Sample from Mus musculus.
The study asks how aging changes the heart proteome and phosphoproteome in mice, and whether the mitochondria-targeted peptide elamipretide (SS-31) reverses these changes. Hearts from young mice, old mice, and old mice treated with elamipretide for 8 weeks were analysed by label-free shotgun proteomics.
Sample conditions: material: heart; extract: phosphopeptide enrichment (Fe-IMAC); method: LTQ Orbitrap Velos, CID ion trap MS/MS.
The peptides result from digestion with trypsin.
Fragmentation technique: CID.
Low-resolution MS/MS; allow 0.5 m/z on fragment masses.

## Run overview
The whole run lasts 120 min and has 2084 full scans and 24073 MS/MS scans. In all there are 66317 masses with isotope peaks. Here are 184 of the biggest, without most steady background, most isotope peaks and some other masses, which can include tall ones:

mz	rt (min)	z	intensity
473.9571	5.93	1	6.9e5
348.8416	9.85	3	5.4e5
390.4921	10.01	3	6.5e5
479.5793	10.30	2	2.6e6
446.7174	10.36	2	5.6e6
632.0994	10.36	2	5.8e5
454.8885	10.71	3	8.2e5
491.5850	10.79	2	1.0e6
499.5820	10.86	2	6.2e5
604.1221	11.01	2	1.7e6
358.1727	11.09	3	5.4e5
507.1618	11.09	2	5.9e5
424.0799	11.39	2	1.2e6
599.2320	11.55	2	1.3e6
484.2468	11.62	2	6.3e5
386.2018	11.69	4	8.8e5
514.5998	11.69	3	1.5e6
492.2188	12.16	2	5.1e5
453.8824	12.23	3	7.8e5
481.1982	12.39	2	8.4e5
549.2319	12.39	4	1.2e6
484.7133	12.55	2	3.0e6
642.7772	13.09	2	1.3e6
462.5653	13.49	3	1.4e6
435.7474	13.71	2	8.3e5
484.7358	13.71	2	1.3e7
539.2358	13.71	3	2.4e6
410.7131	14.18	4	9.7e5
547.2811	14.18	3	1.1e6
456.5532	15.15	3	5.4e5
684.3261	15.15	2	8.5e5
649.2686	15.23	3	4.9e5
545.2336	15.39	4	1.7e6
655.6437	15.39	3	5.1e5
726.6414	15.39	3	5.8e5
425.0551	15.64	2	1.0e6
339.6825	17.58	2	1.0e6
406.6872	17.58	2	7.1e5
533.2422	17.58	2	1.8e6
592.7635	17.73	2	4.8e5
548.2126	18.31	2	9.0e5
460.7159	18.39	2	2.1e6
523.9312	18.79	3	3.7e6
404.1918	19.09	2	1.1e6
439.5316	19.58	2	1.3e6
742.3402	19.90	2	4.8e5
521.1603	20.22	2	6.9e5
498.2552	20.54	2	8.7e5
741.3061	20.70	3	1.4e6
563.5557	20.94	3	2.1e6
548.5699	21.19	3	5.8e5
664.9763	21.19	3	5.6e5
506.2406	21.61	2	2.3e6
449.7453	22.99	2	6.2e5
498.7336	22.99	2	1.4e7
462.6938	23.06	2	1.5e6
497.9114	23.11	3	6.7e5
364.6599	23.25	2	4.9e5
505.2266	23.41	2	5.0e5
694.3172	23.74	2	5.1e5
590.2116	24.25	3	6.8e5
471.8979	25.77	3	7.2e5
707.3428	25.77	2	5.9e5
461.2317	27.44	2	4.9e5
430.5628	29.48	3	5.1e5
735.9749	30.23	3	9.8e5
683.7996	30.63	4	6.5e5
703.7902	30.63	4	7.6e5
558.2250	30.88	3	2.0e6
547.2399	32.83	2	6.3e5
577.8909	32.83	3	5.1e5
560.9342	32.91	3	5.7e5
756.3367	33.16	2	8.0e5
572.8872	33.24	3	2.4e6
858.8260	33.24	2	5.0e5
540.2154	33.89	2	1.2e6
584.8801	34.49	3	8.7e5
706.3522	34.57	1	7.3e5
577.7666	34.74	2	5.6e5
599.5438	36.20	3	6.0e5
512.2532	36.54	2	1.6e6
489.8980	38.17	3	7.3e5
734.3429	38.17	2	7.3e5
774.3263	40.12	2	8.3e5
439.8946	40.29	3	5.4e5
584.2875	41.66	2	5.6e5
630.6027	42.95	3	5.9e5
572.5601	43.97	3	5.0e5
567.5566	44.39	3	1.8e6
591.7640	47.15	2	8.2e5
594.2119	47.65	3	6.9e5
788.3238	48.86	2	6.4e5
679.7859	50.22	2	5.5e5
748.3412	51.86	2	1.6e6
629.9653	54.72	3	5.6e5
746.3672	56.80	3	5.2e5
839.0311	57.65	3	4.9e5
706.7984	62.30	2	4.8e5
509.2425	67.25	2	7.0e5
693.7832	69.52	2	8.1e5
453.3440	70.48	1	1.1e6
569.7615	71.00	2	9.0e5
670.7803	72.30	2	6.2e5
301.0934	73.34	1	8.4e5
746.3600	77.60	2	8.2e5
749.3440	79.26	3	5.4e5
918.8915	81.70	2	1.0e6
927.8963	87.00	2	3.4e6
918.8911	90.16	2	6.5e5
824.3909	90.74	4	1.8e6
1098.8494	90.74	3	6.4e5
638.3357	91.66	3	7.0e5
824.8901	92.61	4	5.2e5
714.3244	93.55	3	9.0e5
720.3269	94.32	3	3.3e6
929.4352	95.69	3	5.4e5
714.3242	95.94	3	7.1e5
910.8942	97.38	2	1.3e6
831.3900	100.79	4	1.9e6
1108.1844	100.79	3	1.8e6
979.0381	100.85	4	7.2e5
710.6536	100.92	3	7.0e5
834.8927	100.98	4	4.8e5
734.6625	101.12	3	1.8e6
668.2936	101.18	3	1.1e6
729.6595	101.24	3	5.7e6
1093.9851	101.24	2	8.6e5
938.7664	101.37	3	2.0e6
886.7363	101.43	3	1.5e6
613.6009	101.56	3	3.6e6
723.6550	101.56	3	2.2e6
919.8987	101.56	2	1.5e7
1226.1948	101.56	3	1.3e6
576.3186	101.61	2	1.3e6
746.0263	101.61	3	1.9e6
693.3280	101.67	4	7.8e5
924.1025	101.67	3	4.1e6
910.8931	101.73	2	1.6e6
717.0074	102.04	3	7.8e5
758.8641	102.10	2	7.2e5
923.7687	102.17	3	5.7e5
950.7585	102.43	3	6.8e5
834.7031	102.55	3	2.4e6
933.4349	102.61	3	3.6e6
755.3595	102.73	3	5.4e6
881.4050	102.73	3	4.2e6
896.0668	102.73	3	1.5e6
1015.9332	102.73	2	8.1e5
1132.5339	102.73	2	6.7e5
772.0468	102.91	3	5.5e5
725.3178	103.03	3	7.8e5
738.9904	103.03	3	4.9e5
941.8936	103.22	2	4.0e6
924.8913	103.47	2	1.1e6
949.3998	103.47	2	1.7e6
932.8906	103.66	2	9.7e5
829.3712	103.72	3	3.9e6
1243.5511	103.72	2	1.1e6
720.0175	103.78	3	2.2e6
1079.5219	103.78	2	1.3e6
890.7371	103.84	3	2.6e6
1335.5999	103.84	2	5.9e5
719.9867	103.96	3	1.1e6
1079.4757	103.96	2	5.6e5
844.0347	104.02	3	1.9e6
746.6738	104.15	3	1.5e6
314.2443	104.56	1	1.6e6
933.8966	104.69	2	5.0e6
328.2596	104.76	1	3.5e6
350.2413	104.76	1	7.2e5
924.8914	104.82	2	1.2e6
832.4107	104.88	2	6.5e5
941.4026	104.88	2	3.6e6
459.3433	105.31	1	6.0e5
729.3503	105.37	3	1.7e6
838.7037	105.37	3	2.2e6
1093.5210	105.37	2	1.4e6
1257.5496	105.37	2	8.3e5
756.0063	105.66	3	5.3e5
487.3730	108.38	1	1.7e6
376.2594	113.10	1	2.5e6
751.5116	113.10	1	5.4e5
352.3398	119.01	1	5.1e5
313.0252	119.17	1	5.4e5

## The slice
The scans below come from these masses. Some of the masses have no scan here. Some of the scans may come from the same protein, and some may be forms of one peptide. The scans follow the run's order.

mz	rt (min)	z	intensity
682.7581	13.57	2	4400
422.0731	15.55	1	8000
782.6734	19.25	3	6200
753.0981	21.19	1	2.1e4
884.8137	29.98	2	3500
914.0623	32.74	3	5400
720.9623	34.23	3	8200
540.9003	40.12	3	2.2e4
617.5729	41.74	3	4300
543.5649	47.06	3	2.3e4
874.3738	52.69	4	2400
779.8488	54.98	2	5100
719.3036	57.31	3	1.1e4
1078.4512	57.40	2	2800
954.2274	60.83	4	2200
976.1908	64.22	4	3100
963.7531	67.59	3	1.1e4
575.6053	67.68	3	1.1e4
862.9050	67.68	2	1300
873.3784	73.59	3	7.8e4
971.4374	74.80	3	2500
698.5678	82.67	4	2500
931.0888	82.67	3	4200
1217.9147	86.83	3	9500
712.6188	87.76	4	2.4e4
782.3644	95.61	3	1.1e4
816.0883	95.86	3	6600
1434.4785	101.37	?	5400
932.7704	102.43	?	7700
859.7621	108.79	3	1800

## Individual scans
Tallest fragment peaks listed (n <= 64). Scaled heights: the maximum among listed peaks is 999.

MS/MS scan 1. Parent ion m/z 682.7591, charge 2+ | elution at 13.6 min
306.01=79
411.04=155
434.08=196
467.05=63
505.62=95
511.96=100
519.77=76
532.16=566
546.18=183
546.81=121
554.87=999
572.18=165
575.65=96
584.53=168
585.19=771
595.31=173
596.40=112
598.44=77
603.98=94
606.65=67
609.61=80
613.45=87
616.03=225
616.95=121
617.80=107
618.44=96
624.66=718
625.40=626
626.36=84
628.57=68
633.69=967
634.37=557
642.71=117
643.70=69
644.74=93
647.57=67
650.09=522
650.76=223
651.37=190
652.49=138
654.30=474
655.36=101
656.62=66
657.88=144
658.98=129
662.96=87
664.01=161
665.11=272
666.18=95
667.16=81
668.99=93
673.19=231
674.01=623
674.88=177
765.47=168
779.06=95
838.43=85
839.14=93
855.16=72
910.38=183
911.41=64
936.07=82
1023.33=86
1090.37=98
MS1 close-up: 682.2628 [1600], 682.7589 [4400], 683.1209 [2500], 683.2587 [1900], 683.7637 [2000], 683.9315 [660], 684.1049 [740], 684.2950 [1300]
Best hit: ASS[+79.9663]EGAQGSVS[+79.9663]PK (85%); AS[+79.9663]SEGAQGSVS[+79.9663]PK (10%)
Peak assignments (top candidate): y3 411.04, b5 511.96, y11-H3PO4++ 554.87, y12-H3PO4++ 598.44, y11++ 603.98, prec-H3PO4++ 633.69, y12++ 647.57, y6 654.30, y6 M+1 655.36, prec-H2O++ 674.01, b9 855.16, y9 910.38, y9 M+1 911.41, b11-H3PO4 1023.33

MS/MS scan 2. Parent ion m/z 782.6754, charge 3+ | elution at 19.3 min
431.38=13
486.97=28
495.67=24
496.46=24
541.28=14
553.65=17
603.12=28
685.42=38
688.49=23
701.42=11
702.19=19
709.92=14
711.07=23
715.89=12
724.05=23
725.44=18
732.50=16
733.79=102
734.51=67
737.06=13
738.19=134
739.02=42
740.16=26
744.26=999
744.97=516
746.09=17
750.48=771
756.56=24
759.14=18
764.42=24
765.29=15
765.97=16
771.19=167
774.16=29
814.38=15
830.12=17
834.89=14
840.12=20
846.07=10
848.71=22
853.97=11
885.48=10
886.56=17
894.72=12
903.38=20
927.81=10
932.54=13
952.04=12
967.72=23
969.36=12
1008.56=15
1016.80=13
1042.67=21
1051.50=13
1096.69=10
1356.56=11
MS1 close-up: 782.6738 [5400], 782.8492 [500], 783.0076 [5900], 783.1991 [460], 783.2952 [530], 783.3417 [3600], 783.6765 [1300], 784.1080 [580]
Best hit: EGKEDEAS[+79.9663]TDVDEKPKETMK (65%); EGKEDEAST[+79.9663]DVDEKPKETMK (35%)
Peak assignments (top candidate): y8++ 495.67, y10++ 603.12, y12++ 711.07, prec-H3PO4+++ 750.48, y16-H3PO4++ 903.38, y17-H3PO4++ 967.72

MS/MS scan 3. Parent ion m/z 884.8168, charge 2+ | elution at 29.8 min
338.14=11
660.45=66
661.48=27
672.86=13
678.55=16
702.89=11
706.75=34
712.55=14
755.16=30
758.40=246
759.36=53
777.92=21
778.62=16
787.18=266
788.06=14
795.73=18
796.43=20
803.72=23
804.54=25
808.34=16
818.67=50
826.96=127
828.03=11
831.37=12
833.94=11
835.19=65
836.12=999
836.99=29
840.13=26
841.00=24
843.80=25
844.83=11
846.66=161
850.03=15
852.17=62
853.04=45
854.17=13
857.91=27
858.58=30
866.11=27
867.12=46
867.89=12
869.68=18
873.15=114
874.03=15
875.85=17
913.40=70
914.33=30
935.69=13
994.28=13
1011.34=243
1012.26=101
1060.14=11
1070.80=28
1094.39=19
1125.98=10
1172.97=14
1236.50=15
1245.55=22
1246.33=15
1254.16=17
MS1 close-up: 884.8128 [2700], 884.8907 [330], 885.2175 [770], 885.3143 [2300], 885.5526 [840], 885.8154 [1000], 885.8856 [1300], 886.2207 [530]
Best hit: YHGHS[+79.9663]M[+15.9949]SDPGVS[+79.9663]YR (55%); YHGHSM[+15.9949]S[+79.9663]DPGVS[+79.9663]YR (30%); something else (15%)
Peak assignments (top candidate): y6-H3PO4 660.45, y6 758.40, y6 M+1 759.36, prec-H3PO4++ 836.12, y7 873.15, y7 M+1 874.03, b8-H3PO4 913.40, b8-H3PO4 M+1 914.33, b8 1011.34, b8 M+1 1012.26

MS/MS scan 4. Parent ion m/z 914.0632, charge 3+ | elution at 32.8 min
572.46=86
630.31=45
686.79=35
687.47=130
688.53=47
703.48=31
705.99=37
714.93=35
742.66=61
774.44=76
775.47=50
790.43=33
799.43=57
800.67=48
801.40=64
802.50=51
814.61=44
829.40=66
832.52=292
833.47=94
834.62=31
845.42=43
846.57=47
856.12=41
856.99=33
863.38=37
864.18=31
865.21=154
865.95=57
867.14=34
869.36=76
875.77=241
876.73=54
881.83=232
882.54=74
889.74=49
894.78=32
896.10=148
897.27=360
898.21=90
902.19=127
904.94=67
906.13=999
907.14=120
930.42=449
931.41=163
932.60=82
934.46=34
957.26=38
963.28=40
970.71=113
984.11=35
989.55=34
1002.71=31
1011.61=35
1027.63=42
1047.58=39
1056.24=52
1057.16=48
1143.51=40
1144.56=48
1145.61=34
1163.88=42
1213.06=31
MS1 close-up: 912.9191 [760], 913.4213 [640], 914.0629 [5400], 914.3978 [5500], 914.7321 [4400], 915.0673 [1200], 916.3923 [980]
Best hit: ARTSS[+79.9663]FAEPGGGGGGGGGGPGGSASGPGGTGGGK (40%); ARTS[+79.9663]SFAEPGGGGGGGGGGPGGSASGPGGTGGGK (35%); ART[+79.9663]SSFAEPGGGGGGGGGGPGGSASGPGGTGGGK (15%)
Peak assignments (top candidate): y15++ 572.46, y8 630.31, y9 687.47, y9 M+1 688.53, b7-H3PO4 703.48, y20++ 714.93, y10 774.44, b7 801.40, b8-H3PO4 832.52, b8-H3PO4 M+1 833.47, y11 845.42, b22-H3PO4++ 856.12, prec-H3PO4+++ 881.83, b22-H2O++ 896.10, b22++ 904.94, y26++ 906.13, b8 930.42, b8 M+1 931.41, y27++ 970.71, y13 989.55, y15 1143.51

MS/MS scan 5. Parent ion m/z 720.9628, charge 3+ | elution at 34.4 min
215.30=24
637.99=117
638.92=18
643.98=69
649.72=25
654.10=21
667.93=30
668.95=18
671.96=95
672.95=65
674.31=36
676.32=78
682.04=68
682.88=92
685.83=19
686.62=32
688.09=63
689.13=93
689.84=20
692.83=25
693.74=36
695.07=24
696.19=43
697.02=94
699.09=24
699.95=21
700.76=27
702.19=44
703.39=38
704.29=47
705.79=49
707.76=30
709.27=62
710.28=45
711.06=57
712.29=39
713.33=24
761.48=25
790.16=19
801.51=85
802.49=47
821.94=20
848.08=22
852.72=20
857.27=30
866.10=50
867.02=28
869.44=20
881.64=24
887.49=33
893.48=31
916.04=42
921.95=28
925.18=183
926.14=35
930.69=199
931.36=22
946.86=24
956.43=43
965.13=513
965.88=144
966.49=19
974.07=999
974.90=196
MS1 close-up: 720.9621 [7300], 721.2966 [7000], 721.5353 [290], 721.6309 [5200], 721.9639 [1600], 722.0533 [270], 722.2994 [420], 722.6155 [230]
Best hit: AAQS[+79.9663]PQQHSSGDPTEEESPV (60%); AAQSPQQHSS[+79.9663]GDPTEEESPV (15%); AAQSPQQHS[+79.9663]SGDPTEEESPV (15%)
Peak assignments (top candidate): b12++ 637.99, b14-H3PO4++ 688.09, y6 689.13, b15++ 801.51, b17-H3PO4++ 881.64, y8 887.49, b18-H3PO4++ 925.18, b17++ 930.69, b18-H2O++ 965.13, b18++ 974.07

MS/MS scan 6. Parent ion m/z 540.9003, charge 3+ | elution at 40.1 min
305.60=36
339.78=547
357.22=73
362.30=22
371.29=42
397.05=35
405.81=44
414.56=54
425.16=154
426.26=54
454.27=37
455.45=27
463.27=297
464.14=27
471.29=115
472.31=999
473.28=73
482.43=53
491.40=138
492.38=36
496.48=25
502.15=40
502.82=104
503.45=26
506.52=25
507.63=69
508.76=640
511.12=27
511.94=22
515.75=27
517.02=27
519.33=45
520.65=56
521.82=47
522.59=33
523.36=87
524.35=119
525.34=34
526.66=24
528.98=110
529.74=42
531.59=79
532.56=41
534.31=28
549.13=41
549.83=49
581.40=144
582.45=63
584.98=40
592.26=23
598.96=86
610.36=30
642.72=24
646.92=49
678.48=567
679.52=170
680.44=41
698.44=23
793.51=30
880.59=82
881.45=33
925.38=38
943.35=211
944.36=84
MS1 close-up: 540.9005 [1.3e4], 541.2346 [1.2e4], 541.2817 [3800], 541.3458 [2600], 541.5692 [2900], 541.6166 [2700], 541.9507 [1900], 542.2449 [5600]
Best hit: [+27.9949]-YHGHSMSDPGVSYR (85%); something else (15%)
Peak assignments: y6++ 339.78, y3 425.16, y3 M+1 426.26, b8-H2O++ 463.27, b8++ 472.31, b4 523.36, y4 524.35, y4 M+1 525.34, y5 581.40, y5 M+1 582.45, b11++ 598.96, b5 610.36, y12++ 646.92, y6 678.48, y6 M+1 679.52, y7 793.51, y8 880.59, y8 M+1 881.45, b8 943.35, b8 M+1 944.36

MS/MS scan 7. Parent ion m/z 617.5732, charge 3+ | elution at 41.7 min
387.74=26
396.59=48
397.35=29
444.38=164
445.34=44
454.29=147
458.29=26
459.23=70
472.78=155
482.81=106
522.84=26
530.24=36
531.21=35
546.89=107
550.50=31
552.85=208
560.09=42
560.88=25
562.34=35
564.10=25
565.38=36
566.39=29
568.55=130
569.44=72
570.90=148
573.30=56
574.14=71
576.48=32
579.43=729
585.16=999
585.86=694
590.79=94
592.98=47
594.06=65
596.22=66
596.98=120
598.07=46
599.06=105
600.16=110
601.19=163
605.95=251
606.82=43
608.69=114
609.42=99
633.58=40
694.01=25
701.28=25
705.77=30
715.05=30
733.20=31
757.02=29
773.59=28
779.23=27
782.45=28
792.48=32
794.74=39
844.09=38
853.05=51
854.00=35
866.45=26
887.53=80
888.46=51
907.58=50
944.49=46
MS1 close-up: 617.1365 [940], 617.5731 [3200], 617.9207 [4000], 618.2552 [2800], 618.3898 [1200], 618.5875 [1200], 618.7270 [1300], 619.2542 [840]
Best hit: RHS[+79.9663]DTDDGPGM[+15.9949]YFEK (75%); RHSDT[+79.9663]DDGPGM[+15.9949]YFEK (20%)
Peak assignments (top candidate): y7++ 444.38, b7++ 454.29, y8++ 472.78, b8++ 482.81, b5-H3PO4 or y10-NH3++ 579.43, prec-H3PO4+++ 585.16, y7 887.53, y7 M+1 888.46, y8 944.49

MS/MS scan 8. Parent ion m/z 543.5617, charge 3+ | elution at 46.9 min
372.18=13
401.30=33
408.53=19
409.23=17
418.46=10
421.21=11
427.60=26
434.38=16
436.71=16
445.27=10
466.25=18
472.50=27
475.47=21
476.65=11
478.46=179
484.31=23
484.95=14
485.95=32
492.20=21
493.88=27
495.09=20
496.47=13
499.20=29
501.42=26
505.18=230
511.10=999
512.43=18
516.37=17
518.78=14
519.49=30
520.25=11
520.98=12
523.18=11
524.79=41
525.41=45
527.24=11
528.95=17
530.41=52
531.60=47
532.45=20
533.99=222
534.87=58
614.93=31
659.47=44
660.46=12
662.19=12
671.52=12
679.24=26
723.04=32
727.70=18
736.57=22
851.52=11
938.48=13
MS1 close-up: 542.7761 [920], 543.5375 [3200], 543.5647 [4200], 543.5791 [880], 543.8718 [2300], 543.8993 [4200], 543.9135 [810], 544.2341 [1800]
Best hit: S[+79.9663]SGREEDEEELLR (65%); SS[+79.9663]GREEDEEELLR (20%)
Peak assignments (top candidate): y3 401.30, b8++ 485.95, b5-H3PO4 499.20, b9-H3PO4++ 501.42, prec-H3PO4+++ 511.10, y4 530.41, b10++ 614.93

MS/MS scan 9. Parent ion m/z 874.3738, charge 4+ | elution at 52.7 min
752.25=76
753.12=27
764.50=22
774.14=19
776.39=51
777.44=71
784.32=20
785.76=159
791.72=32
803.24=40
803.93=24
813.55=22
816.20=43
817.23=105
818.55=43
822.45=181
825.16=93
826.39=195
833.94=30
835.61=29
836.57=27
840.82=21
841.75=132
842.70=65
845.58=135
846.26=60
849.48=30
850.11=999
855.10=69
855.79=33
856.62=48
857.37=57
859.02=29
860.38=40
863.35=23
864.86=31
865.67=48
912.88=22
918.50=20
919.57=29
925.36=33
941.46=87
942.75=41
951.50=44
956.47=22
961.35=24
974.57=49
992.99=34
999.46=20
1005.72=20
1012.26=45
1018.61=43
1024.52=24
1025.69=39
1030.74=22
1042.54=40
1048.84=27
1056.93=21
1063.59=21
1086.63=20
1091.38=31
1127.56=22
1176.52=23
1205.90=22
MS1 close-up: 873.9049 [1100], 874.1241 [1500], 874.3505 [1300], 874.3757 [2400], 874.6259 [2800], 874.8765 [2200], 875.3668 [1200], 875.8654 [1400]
Best hit: none found

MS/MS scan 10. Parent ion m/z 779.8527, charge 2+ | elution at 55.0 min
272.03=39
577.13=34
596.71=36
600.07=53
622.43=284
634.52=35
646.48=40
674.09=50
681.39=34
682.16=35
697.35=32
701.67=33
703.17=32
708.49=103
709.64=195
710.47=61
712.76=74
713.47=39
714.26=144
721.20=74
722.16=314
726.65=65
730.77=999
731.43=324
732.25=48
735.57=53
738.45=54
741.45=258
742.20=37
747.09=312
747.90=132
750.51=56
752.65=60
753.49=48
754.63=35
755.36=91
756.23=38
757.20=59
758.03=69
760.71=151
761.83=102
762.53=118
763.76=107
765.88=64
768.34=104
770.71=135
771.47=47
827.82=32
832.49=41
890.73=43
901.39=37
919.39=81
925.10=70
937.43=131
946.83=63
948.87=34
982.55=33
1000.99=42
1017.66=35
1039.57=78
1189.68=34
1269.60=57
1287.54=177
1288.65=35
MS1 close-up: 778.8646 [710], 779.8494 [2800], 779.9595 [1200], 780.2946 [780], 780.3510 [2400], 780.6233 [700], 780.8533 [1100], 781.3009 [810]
Best hit: [-17.0265]-QQS[+79.9663]LGGSESPGPVPR (55%); something else (45%)
Peak assignments: y2 272.03, y6 622.43, b7-H2O 703.17, y7 709.64, y7 M+1 710.47, b7 721.20, prec-H3PO4++ 730.77, prec-H2O++ 770.71, b9-H2O 919.39, b9 937.43, y10 982.55, y11 1039.57, b13-H3PO4 1189.68, b13-H2O 1269.60, b13 1287.54, b13 M+1 1288.65

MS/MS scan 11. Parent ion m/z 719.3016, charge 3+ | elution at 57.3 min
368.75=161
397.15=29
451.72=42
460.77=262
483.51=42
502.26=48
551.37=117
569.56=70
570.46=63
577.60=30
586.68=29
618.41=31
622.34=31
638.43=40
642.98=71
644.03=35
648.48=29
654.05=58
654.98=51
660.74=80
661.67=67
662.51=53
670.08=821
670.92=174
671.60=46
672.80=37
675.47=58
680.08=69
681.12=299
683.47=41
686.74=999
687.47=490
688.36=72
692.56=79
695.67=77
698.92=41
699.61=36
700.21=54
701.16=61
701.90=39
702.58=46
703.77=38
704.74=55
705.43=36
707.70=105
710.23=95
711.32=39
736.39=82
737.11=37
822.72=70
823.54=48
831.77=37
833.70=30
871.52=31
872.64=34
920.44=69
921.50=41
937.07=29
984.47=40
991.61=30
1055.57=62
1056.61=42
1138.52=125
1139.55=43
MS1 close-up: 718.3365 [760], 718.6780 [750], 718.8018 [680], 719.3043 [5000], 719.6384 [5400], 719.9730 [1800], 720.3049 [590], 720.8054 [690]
Best hit: DPALDTNGSLAT[+79.9663]PSPS[+79.9663]PEAR (95%)
Peak assignments: y6++ 368.75, b4 397.15, y8++ 460.77, y9++ 551.37, y6-H3PO4 638.43, b7-NH3 or b15-H3PO4++ 710.23, y6 736.39, y8 920.44, y8 M+1 921.50, y17++ 937.07, b10 984.47, b11 1055.57, b11 M+1 1056.61, b12-H3PO4 1138.52, b12-H3PO4 M+1 1139.55

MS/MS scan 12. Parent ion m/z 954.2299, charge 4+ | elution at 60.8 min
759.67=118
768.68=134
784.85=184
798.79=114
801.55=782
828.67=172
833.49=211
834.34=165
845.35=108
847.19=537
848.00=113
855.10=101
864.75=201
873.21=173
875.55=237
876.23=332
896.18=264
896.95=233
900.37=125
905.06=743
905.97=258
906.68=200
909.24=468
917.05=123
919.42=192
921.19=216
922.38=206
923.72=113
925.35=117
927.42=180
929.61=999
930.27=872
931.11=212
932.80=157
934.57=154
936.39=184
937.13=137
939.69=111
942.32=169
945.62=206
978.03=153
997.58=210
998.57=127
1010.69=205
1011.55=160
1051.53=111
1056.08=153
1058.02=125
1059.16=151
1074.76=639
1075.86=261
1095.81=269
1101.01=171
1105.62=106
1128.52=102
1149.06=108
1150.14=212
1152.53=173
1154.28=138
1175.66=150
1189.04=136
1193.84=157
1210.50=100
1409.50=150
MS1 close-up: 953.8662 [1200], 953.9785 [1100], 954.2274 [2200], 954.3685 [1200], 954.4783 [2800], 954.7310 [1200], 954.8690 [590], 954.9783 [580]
Best hit: no peptide assigned

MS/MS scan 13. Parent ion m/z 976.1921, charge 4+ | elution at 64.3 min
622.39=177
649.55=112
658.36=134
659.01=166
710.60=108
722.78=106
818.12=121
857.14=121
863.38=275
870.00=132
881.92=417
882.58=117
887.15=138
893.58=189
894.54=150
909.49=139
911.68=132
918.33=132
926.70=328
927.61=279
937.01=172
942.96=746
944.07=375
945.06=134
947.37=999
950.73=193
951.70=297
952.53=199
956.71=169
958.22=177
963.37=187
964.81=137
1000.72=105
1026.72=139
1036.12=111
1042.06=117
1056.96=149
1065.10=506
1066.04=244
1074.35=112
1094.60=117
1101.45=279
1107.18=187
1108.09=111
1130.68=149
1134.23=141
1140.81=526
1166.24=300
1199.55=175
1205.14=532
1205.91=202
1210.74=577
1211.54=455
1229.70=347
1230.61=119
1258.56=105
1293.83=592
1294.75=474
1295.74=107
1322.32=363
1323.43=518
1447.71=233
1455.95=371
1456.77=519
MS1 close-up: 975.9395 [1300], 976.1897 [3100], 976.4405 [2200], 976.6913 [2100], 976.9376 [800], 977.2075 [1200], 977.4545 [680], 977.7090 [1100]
Best hit: unidentified

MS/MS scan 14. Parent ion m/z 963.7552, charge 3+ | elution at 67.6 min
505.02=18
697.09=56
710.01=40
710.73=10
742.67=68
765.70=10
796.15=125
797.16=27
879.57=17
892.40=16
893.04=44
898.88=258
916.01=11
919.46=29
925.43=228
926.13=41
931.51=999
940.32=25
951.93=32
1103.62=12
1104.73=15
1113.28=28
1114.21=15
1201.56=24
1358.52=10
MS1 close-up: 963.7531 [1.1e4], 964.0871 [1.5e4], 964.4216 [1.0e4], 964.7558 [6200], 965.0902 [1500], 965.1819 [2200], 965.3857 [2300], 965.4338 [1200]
Best hit: [-17.0265]-QSLGES[+79.9663]PRTLS[+79.9663]PTPSAEGYQDVRDR (50%); [-17.0265]-QS[+79.9663]LGESPRTLS[+79.9663]PTPSAEGYQDVRDR (15%); something else (35%)
Peak assignments (top candidate): y12++ 697.09, y19+++ 742.67, y14++ 796.15, prec-H3PO4+++ 931.51, y19++ 1113.28, b11-H3PO4 1201.56

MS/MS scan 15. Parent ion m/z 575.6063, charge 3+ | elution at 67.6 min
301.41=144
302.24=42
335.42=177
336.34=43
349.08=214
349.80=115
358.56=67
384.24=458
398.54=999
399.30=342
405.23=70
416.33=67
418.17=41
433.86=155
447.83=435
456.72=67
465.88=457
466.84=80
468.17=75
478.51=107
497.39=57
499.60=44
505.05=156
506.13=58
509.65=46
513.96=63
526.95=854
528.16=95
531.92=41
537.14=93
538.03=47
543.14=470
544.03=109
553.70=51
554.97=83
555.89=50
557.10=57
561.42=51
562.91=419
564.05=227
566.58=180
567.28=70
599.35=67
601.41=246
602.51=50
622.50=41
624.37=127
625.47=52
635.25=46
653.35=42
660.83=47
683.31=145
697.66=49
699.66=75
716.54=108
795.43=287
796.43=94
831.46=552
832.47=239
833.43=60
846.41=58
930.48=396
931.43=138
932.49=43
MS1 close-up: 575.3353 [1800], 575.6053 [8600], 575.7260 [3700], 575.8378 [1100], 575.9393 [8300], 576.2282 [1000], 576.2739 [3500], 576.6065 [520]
Best hit: GRGFT[+79.9663]PVVDDPVTER (99%)
Peak assignments: y5++ 301.41, b6++ or b7-H3PO4++ 349.08, b7++ 398.54, y3 405.23, y7++ 416.33, b4 418.17, b8++ 447.83, y8++ 465.88, b10-H3PO4++ 513.96, prec-H3PO4+++ 543.14, b10++ 562.91, b5 599.35, y5 601.41, y5 M+1 602.51, b12++ 660.83, y6 716.54, b7 795.43, b7 M+1 796.43, y7 831.46, y7 M+1 832.47, y8 930.48, y8 M+1 931.43

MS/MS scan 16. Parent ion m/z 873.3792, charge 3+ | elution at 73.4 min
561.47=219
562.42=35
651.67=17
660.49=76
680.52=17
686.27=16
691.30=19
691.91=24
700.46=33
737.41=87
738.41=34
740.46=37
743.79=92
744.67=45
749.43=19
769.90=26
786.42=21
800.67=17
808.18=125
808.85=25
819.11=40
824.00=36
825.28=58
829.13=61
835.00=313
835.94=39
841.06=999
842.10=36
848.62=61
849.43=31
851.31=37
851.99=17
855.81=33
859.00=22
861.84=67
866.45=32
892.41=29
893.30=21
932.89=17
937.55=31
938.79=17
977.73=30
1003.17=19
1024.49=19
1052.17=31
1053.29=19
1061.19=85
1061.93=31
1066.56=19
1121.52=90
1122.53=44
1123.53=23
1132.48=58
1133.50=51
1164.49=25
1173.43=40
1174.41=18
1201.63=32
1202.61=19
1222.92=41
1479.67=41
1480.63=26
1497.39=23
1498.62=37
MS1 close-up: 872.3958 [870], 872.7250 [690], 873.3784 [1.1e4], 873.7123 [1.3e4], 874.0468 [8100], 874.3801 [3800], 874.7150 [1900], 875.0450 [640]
Best hit: [-17.0265]-QSLGES[+79.9663]PRTLS[+79.9663]PTPSAEGYQDVR (75%); [-17.0265]-QS[+79.9663]LGESPRTLS[+79.9663]PTPSAEGYQDVR (15%)
Peak assignments (top candidate): y10++ 561.47, y12++ 660.49, b13-H3PO4++ 700.46, y6 737.41, y6 M+1 738.41, y13++ 743.79, prec-H3PO4+++ 841.06, y7 866.45, b17-H3PO4++ 892.41, y8 937.55, y17++ 977.73, y18++ 1061.19, y10 1121.52, y10 M+1 1122.53, b10 1132.48, b10 M+1 1133.50

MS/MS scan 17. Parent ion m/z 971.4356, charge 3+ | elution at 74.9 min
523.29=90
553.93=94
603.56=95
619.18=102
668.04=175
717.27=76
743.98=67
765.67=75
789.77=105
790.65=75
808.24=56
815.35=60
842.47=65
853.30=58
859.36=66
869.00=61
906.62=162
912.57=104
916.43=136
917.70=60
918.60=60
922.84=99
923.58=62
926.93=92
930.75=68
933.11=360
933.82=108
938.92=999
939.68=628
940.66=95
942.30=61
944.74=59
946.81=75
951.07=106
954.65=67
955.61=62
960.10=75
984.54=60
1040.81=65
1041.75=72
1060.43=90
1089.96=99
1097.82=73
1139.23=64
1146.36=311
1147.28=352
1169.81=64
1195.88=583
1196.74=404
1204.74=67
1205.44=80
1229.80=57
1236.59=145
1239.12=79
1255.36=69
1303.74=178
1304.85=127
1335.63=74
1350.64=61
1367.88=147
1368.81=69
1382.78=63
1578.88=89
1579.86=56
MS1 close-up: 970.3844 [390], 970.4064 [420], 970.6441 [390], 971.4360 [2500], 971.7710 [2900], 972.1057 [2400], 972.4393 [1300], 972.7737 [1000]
Best hit: RGS[+79.9663]GHPAYAEVEPVGEKEGFIVSEQC[+57.0215] (85%); RGSGHPAY[+79.9663]AEVEPVGEKEGFIVSEQC[+57.0215] (10%)
Peak assignments (top candidate): y4 523.29, b10++ 553.93, b11++ 603.56, b12-H3PO4++ 619.18, b14-H3PO4++ 717.27, b8 906.62, b25+++ 912.57, prec-H3PO4+++ 938.92, b20-H3PO4++ 1040.81, b20++ 1089.96, b21++ 1146.36, y21++ 1169.81, b22++ 1195.88, b12-H3PO4 1236.59, b24++ 1303.74, b25++ 1367.88, y12 1382.78, y14 1578.88, y14 M+1 1579.86

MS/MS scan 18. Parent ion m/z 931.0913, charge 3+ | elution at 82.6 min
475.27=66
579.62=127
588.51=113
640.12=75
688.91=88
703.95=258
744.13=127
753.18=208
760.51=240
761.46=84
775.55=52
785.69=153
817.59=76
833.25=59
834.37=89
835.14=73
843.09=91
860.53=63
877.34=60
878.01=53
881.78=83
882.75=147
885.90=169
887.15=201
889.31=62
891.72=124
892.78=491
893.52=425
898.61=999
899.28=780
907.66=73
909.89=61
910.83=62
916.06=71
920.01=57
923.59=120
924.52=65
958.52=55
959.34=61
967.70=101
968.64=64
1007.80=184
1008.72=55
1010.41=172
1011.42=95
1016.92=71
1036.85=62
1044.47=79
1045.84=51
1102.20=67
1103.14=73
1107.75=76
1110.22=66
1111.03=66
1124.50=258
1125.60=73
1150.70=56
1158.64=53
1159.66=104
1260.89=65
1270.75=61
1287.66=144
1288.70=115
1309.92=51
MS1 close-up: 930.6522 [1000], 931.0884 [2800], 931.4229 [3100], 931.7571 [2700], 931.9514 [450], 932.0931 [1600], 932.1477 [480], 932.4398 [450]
Best hit: N[+0.9840]GLHRPVS[+79.9663]TDFAQYNSYGDISGGVR (90%)
Peak assignments: y5 475.27, b5 or b10++ 579.62, y6 588.51, b12-H3PO4++ 640.12, b12++ 688.91, b13-H3PO4++ 703.95, y14++ or b13-H2O++ 744.13, b13++ 753.18, y8 760.51, y8 M+1 761.46, b7 775.55, b14-H3PO4++ 785.69, y15++ 817.59, b14++ or b23-H2O+++ 834.37, b15-H2O++ 882.75, b16-H3PO4++ 885.90, b15++ 891.72, y24+++ 892.78, prec-H3PO4+++ 898.61, y9 923.59, b17-H3PO4++ 967.70, b17-H2O++ 1007.80, y10 1010.41, y10 M+1 1011.42, b20-H3PO4++ 1110.22, y11 1124.50, y11 M+1 1125.60, b10 1158.64, y12 or b11-H2O 1287.66

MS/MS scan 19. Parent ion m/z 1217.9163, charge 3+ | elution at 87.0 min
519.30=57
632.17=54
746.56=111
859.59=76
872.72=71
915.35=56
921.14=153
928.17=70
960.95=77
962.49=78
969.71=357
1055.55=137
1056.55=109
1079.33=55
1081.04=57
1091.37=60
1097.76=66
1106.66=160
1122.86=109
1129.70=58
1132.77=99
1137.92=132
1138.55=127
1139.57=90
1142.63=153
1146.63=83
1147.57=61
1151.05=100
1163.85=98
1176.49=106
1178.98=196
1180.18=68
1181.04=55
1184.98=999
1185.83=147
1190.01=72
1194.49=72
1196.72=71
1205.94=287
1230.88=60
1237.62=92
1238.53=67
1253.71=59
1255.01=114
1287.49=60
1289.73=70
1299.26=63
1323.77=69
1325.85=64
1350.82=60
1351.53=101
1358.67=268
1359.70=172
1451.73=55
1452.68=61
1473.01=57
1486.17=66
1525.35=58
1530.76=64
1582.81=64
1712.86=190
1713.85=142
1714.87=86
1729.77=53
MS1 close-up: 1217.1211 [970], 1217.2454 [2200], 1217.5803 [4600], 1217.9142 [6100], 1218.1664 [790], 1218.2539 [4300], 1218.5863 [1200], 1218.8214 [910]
Best hit: KRNS[+79.9663]LESQDVLTNQEDGPSISESPVLNIENEK at M+2 (45%); KRNSLES[+79.9663]QDVLTNQEDGPSISESPVLNIENEK at M+2 (35%); something else (20%)
Peak assignments (top candidate): y4 519.30, y6 746.56, y7 859.59, b16++ 969.71, y9 1055.55, y9 M+1 1056.55, b19-H2O++ 1081.04, b20-H3PO4++ 1097.76, b9 1138.55, y10 1142.63, b20++ 1146.63, prec-H3PO4+++ 1184.98, b21++ 1190.01, b22-H3PO4++ 1205.94, b10 1237.62, b10 M+1 1238.53, y11-H2O 1253.71, b22++ 1255.01, y12 1358.67, y12 M+1 1359.70, b12 1451.73, b26++ 1452.68, y27++ 1486.17, y16 1712.86, y16 M+1 1713.85

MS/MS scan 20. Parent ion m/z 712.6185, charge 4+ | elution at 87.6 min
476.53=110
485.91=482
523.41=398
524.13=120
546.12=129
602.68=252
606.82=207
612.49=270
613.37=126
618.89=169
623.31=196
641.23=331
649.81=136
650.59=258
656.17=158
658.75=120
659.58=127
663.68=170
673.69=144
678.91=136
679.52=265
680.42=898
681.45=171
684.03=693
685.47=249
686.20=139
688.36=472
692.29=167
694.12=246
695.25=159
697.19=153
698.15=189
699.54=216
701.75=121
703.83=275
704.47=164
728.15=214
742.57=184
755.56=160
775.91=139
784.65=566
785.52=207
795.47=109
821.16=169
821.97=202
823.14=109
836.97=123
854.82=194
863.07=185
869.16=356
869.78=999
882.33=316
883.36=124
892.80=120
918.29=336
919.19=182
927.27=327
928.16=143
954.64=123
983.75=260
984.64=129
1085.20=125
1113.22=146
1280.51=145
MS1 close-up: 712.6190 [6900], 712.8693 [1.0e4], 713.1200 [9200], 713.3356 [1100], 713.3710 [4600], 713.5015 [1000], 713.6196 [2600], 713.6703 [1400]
Best hit: NKPRPPSLSLLGGHLPSTLSDGPSS[+79.9663]PR (75%); NKPRPPSLSLLGGHLPSTLSDGPS[+79.9663]SPR (20%)
Peak assignments (top candidate): b14+++ 485.91, b15+++ 523.41, y5 623.31, b13++ 659.58, y6 680.42, y6 M+1 681.45, prec-H3PO4++++ 688.36, y13++ or y7-H3PO4 697.19, b14++ 728.15, b15++ 784.65, y7 795.47, y25+++ 869.16, y8 882.33, y8 M+1 883.36, b18-H2O++ 918.29, b18++ 927.27, b19++ 983.75, b22++ 1113.22, y12 1280.51

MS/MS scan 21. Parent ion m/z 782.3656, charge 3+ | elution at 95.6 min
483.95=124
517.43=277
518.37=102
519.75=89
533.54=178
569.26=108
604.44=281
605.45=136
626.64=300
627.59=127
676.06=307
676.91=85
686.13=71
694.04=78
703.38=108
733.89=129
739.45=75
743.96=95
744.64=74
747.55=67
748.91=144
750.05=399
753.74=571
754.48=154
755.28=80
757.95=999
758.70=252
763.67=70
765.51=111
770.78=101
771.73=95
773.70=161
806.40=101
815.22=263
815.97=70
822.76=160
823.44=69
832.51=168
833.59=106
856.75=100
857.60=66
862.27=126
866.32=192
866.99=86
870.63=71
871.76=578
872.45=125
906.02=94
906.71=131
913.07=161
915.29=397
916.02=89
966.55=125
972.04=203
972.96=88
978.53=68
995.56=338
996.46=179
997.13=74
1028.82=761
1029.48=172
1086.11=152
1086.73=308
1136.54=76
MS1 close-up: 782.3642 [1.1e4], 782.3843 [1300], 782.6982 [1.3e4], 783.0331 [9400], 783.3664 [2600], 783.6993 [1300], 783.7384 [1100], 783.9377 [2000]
Best hit: RGT[+79.9663]GGVDTAAVADVYDISNIDR (50%); RGTGGVDT[+79.9663]AAVADVYDISNIDR (50%)
Peak assignments (top candidate): b10++ 483.95, y4 517.43, y4 M+1 518.37, b11++ 533.54, y5 604.44, y5 M+1 605.45, b13++ 626.64, b14++ 676.06, prec-H3PO4+++ 750.05, b16++ 815.22, b17-H3PO4++ 822.76, y7 832.51, y7 M+1 833.59, b18-H3PO4++ 866.32, b17++ 871.76, b18++ 915.29, b10 966.55, b19++ 972.04, y8-NH3 978.53, y8 995.56, y8 M+1 996.46, b20++ 1028.82, b21++ or y21-H2O++ 1086.11, b12 1136.54

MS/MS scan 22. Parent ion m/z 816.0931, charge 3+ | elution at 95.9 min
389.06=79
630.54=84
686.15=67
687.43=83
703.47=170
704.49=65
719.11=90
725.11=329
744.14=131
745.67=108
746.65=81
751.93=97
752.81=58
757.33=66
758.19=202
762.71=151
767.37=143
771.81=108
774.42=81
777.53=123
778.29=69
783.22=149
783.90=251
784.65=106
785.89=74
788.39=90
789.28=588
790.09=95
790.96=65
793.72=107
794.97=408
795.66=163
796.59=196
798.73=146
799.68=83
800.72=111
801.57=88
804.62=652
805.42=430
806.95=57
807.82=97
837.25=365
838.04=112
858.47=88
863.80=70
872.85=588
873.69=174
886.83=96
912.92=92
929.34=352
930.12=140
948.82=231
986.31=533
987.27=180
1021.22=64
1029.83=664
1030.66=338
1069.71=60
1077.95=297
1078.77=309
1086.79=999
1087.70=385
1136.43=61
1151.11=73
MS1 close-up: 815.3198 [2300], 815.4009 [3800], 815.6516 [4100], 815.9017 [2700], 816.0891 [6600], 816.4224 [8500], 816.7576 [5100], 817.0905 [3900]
Best hit: [+27.9949]-M[+15.9949]VNSNLASVEELKEIDVEVRK (80%); something else (20%)
Peak assignments: b3 389.06, y5 630.54, b6-NH3 686.15, b6 703.47, b6 M+1 704.49, y19+++ 725.11, y12++ 744.14, b7-NH3 757.33, b7 774.42, y13++ 793.72, b14++ 794.97, y14++ 837.25, y7 858.47, y15++ 872.85, y16++ 929.34, y17++ 986.31, y18++ 1029.83, y19++ 1086.79, y20++ 1136.43

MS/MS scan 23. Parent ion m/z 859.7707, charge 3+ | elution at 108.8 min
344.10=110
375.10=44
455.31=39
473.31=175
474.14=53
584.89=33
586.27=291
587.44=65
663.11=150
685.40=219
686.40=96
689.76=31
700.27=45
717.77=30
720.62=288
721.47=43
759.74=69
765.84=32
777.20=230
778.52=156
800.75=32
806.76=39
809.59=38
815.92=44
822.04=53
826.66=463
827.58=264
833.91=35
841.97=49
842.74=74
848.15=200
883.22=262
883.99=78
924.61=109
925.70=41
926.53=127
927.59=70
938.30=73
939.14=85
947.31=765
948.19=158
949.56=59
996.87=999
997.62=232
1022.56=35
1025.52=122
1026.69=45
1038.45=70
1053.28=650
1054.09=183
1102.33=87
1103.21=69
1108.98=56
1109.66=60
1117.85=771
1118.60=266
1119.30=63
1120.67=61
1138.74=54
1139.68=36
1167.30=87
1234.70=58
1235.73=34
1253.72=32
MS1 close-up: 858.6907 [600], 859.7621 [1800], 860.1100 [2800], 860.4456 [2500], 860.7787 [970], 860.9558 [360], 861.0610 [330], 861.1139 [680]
Best hit: [+27.9949]-SEVELVQIVIDGVNYLVDC[+57.0215]EKK (90%)
Peak assignments: b3 344.10, b4 473.31, b4 M+1 474.14, y9++ 584.89, b5 586.27, b5 M+1 587.44, y11++ 663.11, b6 685.40, b6 M+1 686.40, y12++ 720.62, y13++ 777.20, y6 778.52, y14++ 826.66, y15++ 883.22, b8 926.53, b8 M+1 927.59, y16++ 947.31, y17++ 996.87, b9 1025.52, b9 M+1 1026.69, y18++ 1053.28, y19++ 1117.85, b10-H2O 1120.67, b10 1138.74, b10 M+1 1139.68, y20++ 1167.30, b11 1253.72

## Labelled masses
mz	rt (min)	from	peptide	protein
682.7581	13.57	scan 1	ASS[+79.9663]EGAQGSVS[+79.9663]PK (site uncertain)	Ldb3
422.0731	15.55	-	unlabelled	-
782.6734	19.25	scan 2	EGKEDEAS[+79.9663]TDVDEKPKETMK (site uncertain)	Slc16a1
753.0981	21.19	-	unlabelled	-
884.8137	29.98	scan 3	YHGHS[+79.9663]M[+15.9949]SDPGVS[+79.9663]YR (site uncertain)	Pdha1
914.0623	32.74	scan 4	ARTSS[+79.9663]FAEPGGGGGGGGGGPGGSASGPGGTGGGK (site uncertain)	Gsk3a
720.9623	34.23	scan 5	AAQS[+79.9663]PQQHSSGDPTEEESPV (site uncertain)	Slc16a1
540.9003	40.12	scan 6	[+27.9949]-YHGHSMSDPGVSYR	Pdha1
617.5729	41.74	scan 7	RHS[+79.9663]DTDDGPGM[+15.9949]YFEK (site uncertain)	Cmya5
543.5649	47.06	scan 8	S[+79.9663]SGREEDEEELLR (site uncertain)	Ablim1
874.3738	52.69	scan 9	unlabelled	-
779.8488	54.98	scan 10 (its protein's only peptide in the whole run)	[-17.0265]-QQS[+79.9663]LGGSESPGPVPR (uncertain)	Fhip1b, if the peptide is right (rests on one peptide)
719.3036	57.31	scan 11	DPALDTNGSLAT[+79.9663]PSPS[+79.9663]PEAR	Ldb3
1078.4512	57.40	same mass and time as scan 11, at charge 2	DPALDTNGSLAT[+79.9663]PSPS[+79.9663]PEAR	Ldb3
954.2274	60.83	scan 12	unlabelled	-
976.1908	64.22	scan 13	unlabelled	-
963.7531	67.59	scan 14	[-17.0265]-QSLGES[+79.9663]PRTLS[+79.9663]PTPSAEGYQDVRDR (uncertain)	Ablim1, if the peptide is right
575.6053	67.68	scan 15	GRGFT[+79.9663]PVVDDPVTER	Nebl
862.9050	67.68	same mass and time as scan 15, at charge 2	GRGFT[+79.9663]PVVDDPVTER	Nebl
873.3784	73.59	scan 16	[-17.0265]-QSLGES[+79.9663]PRTLS[+79.9663]PTPSAEGYQDVR (site uncertain)	Ablim1
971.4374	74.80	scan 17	RGS[+79.9663]GHPAYAEVEPVGEKEGFIVSEQC[+57.0215] (site uncertain)	Plxdc2
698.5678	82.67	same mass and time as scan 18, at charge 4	N[+0.9840]GLHRPVS[+79.9663]TDFAQYNSYGDISGGVR	Ablim1
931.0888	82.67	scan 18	N[+0.9840]GLHRPVS[+79.9663]TDFAQYNSYGDISGGVR	Ablim1
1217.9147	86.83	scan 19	KRNS[+79.9663]LESQDVLTNQEDGPSISESPVLNIENEK at M+2 (only a guess)	Cmya5, if the peptide is right
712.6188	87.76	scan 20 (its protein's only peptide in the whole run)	NKPRPPSLSLLGGHLPSTLSDGPSS[+79.9663]PR (site uncertain)	Trip10 (rests on one peptide)
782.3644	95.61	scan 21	RGT[+79.9663]GGVDTAAVADVYDISNIDR (site uncertain)	Ckmt2
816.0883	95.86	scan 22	[+27.9949]-M[+15.9949]VNSNLASVEELKEIDVEVRK (uncertain)	Pdha1, if the peptide is right
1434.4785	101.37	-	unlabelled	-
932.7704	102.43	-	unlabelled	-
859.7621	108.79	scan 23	[+27.9949]-SEVELVQIVIDGVNYLVDC[+57.0215]EKK	Ckmt2

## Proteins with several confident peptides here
- Scans 1 and 11: 2 peptides of LIM domain-binding protein 3 (Ldb3, Q9JKS4). These scans cover residues 108-127 and 169-181 of its 723 residues.
- Scans 2 and 5: 2 peptides of Monocarboxylate transporter 1 (Slc16a1, P53986). These scans cover residues 454-493 of its 493 residues.
- Scans 8, 16 and 18: 3 peptides of Actin-binding LIM protein 1 (Ablim1, Q8K4G5). These scans cover residues 465-487, 670-682 and 745-769 of its 861 residues. Scan 14 may belong here too.
- Scans 21 and 23: 2 peptides of Creatine kinase S-type, mitochondrial (Ckmt2, Q6P8J7). These scans cover residues 354-375 and 379-400 of its 419 residues.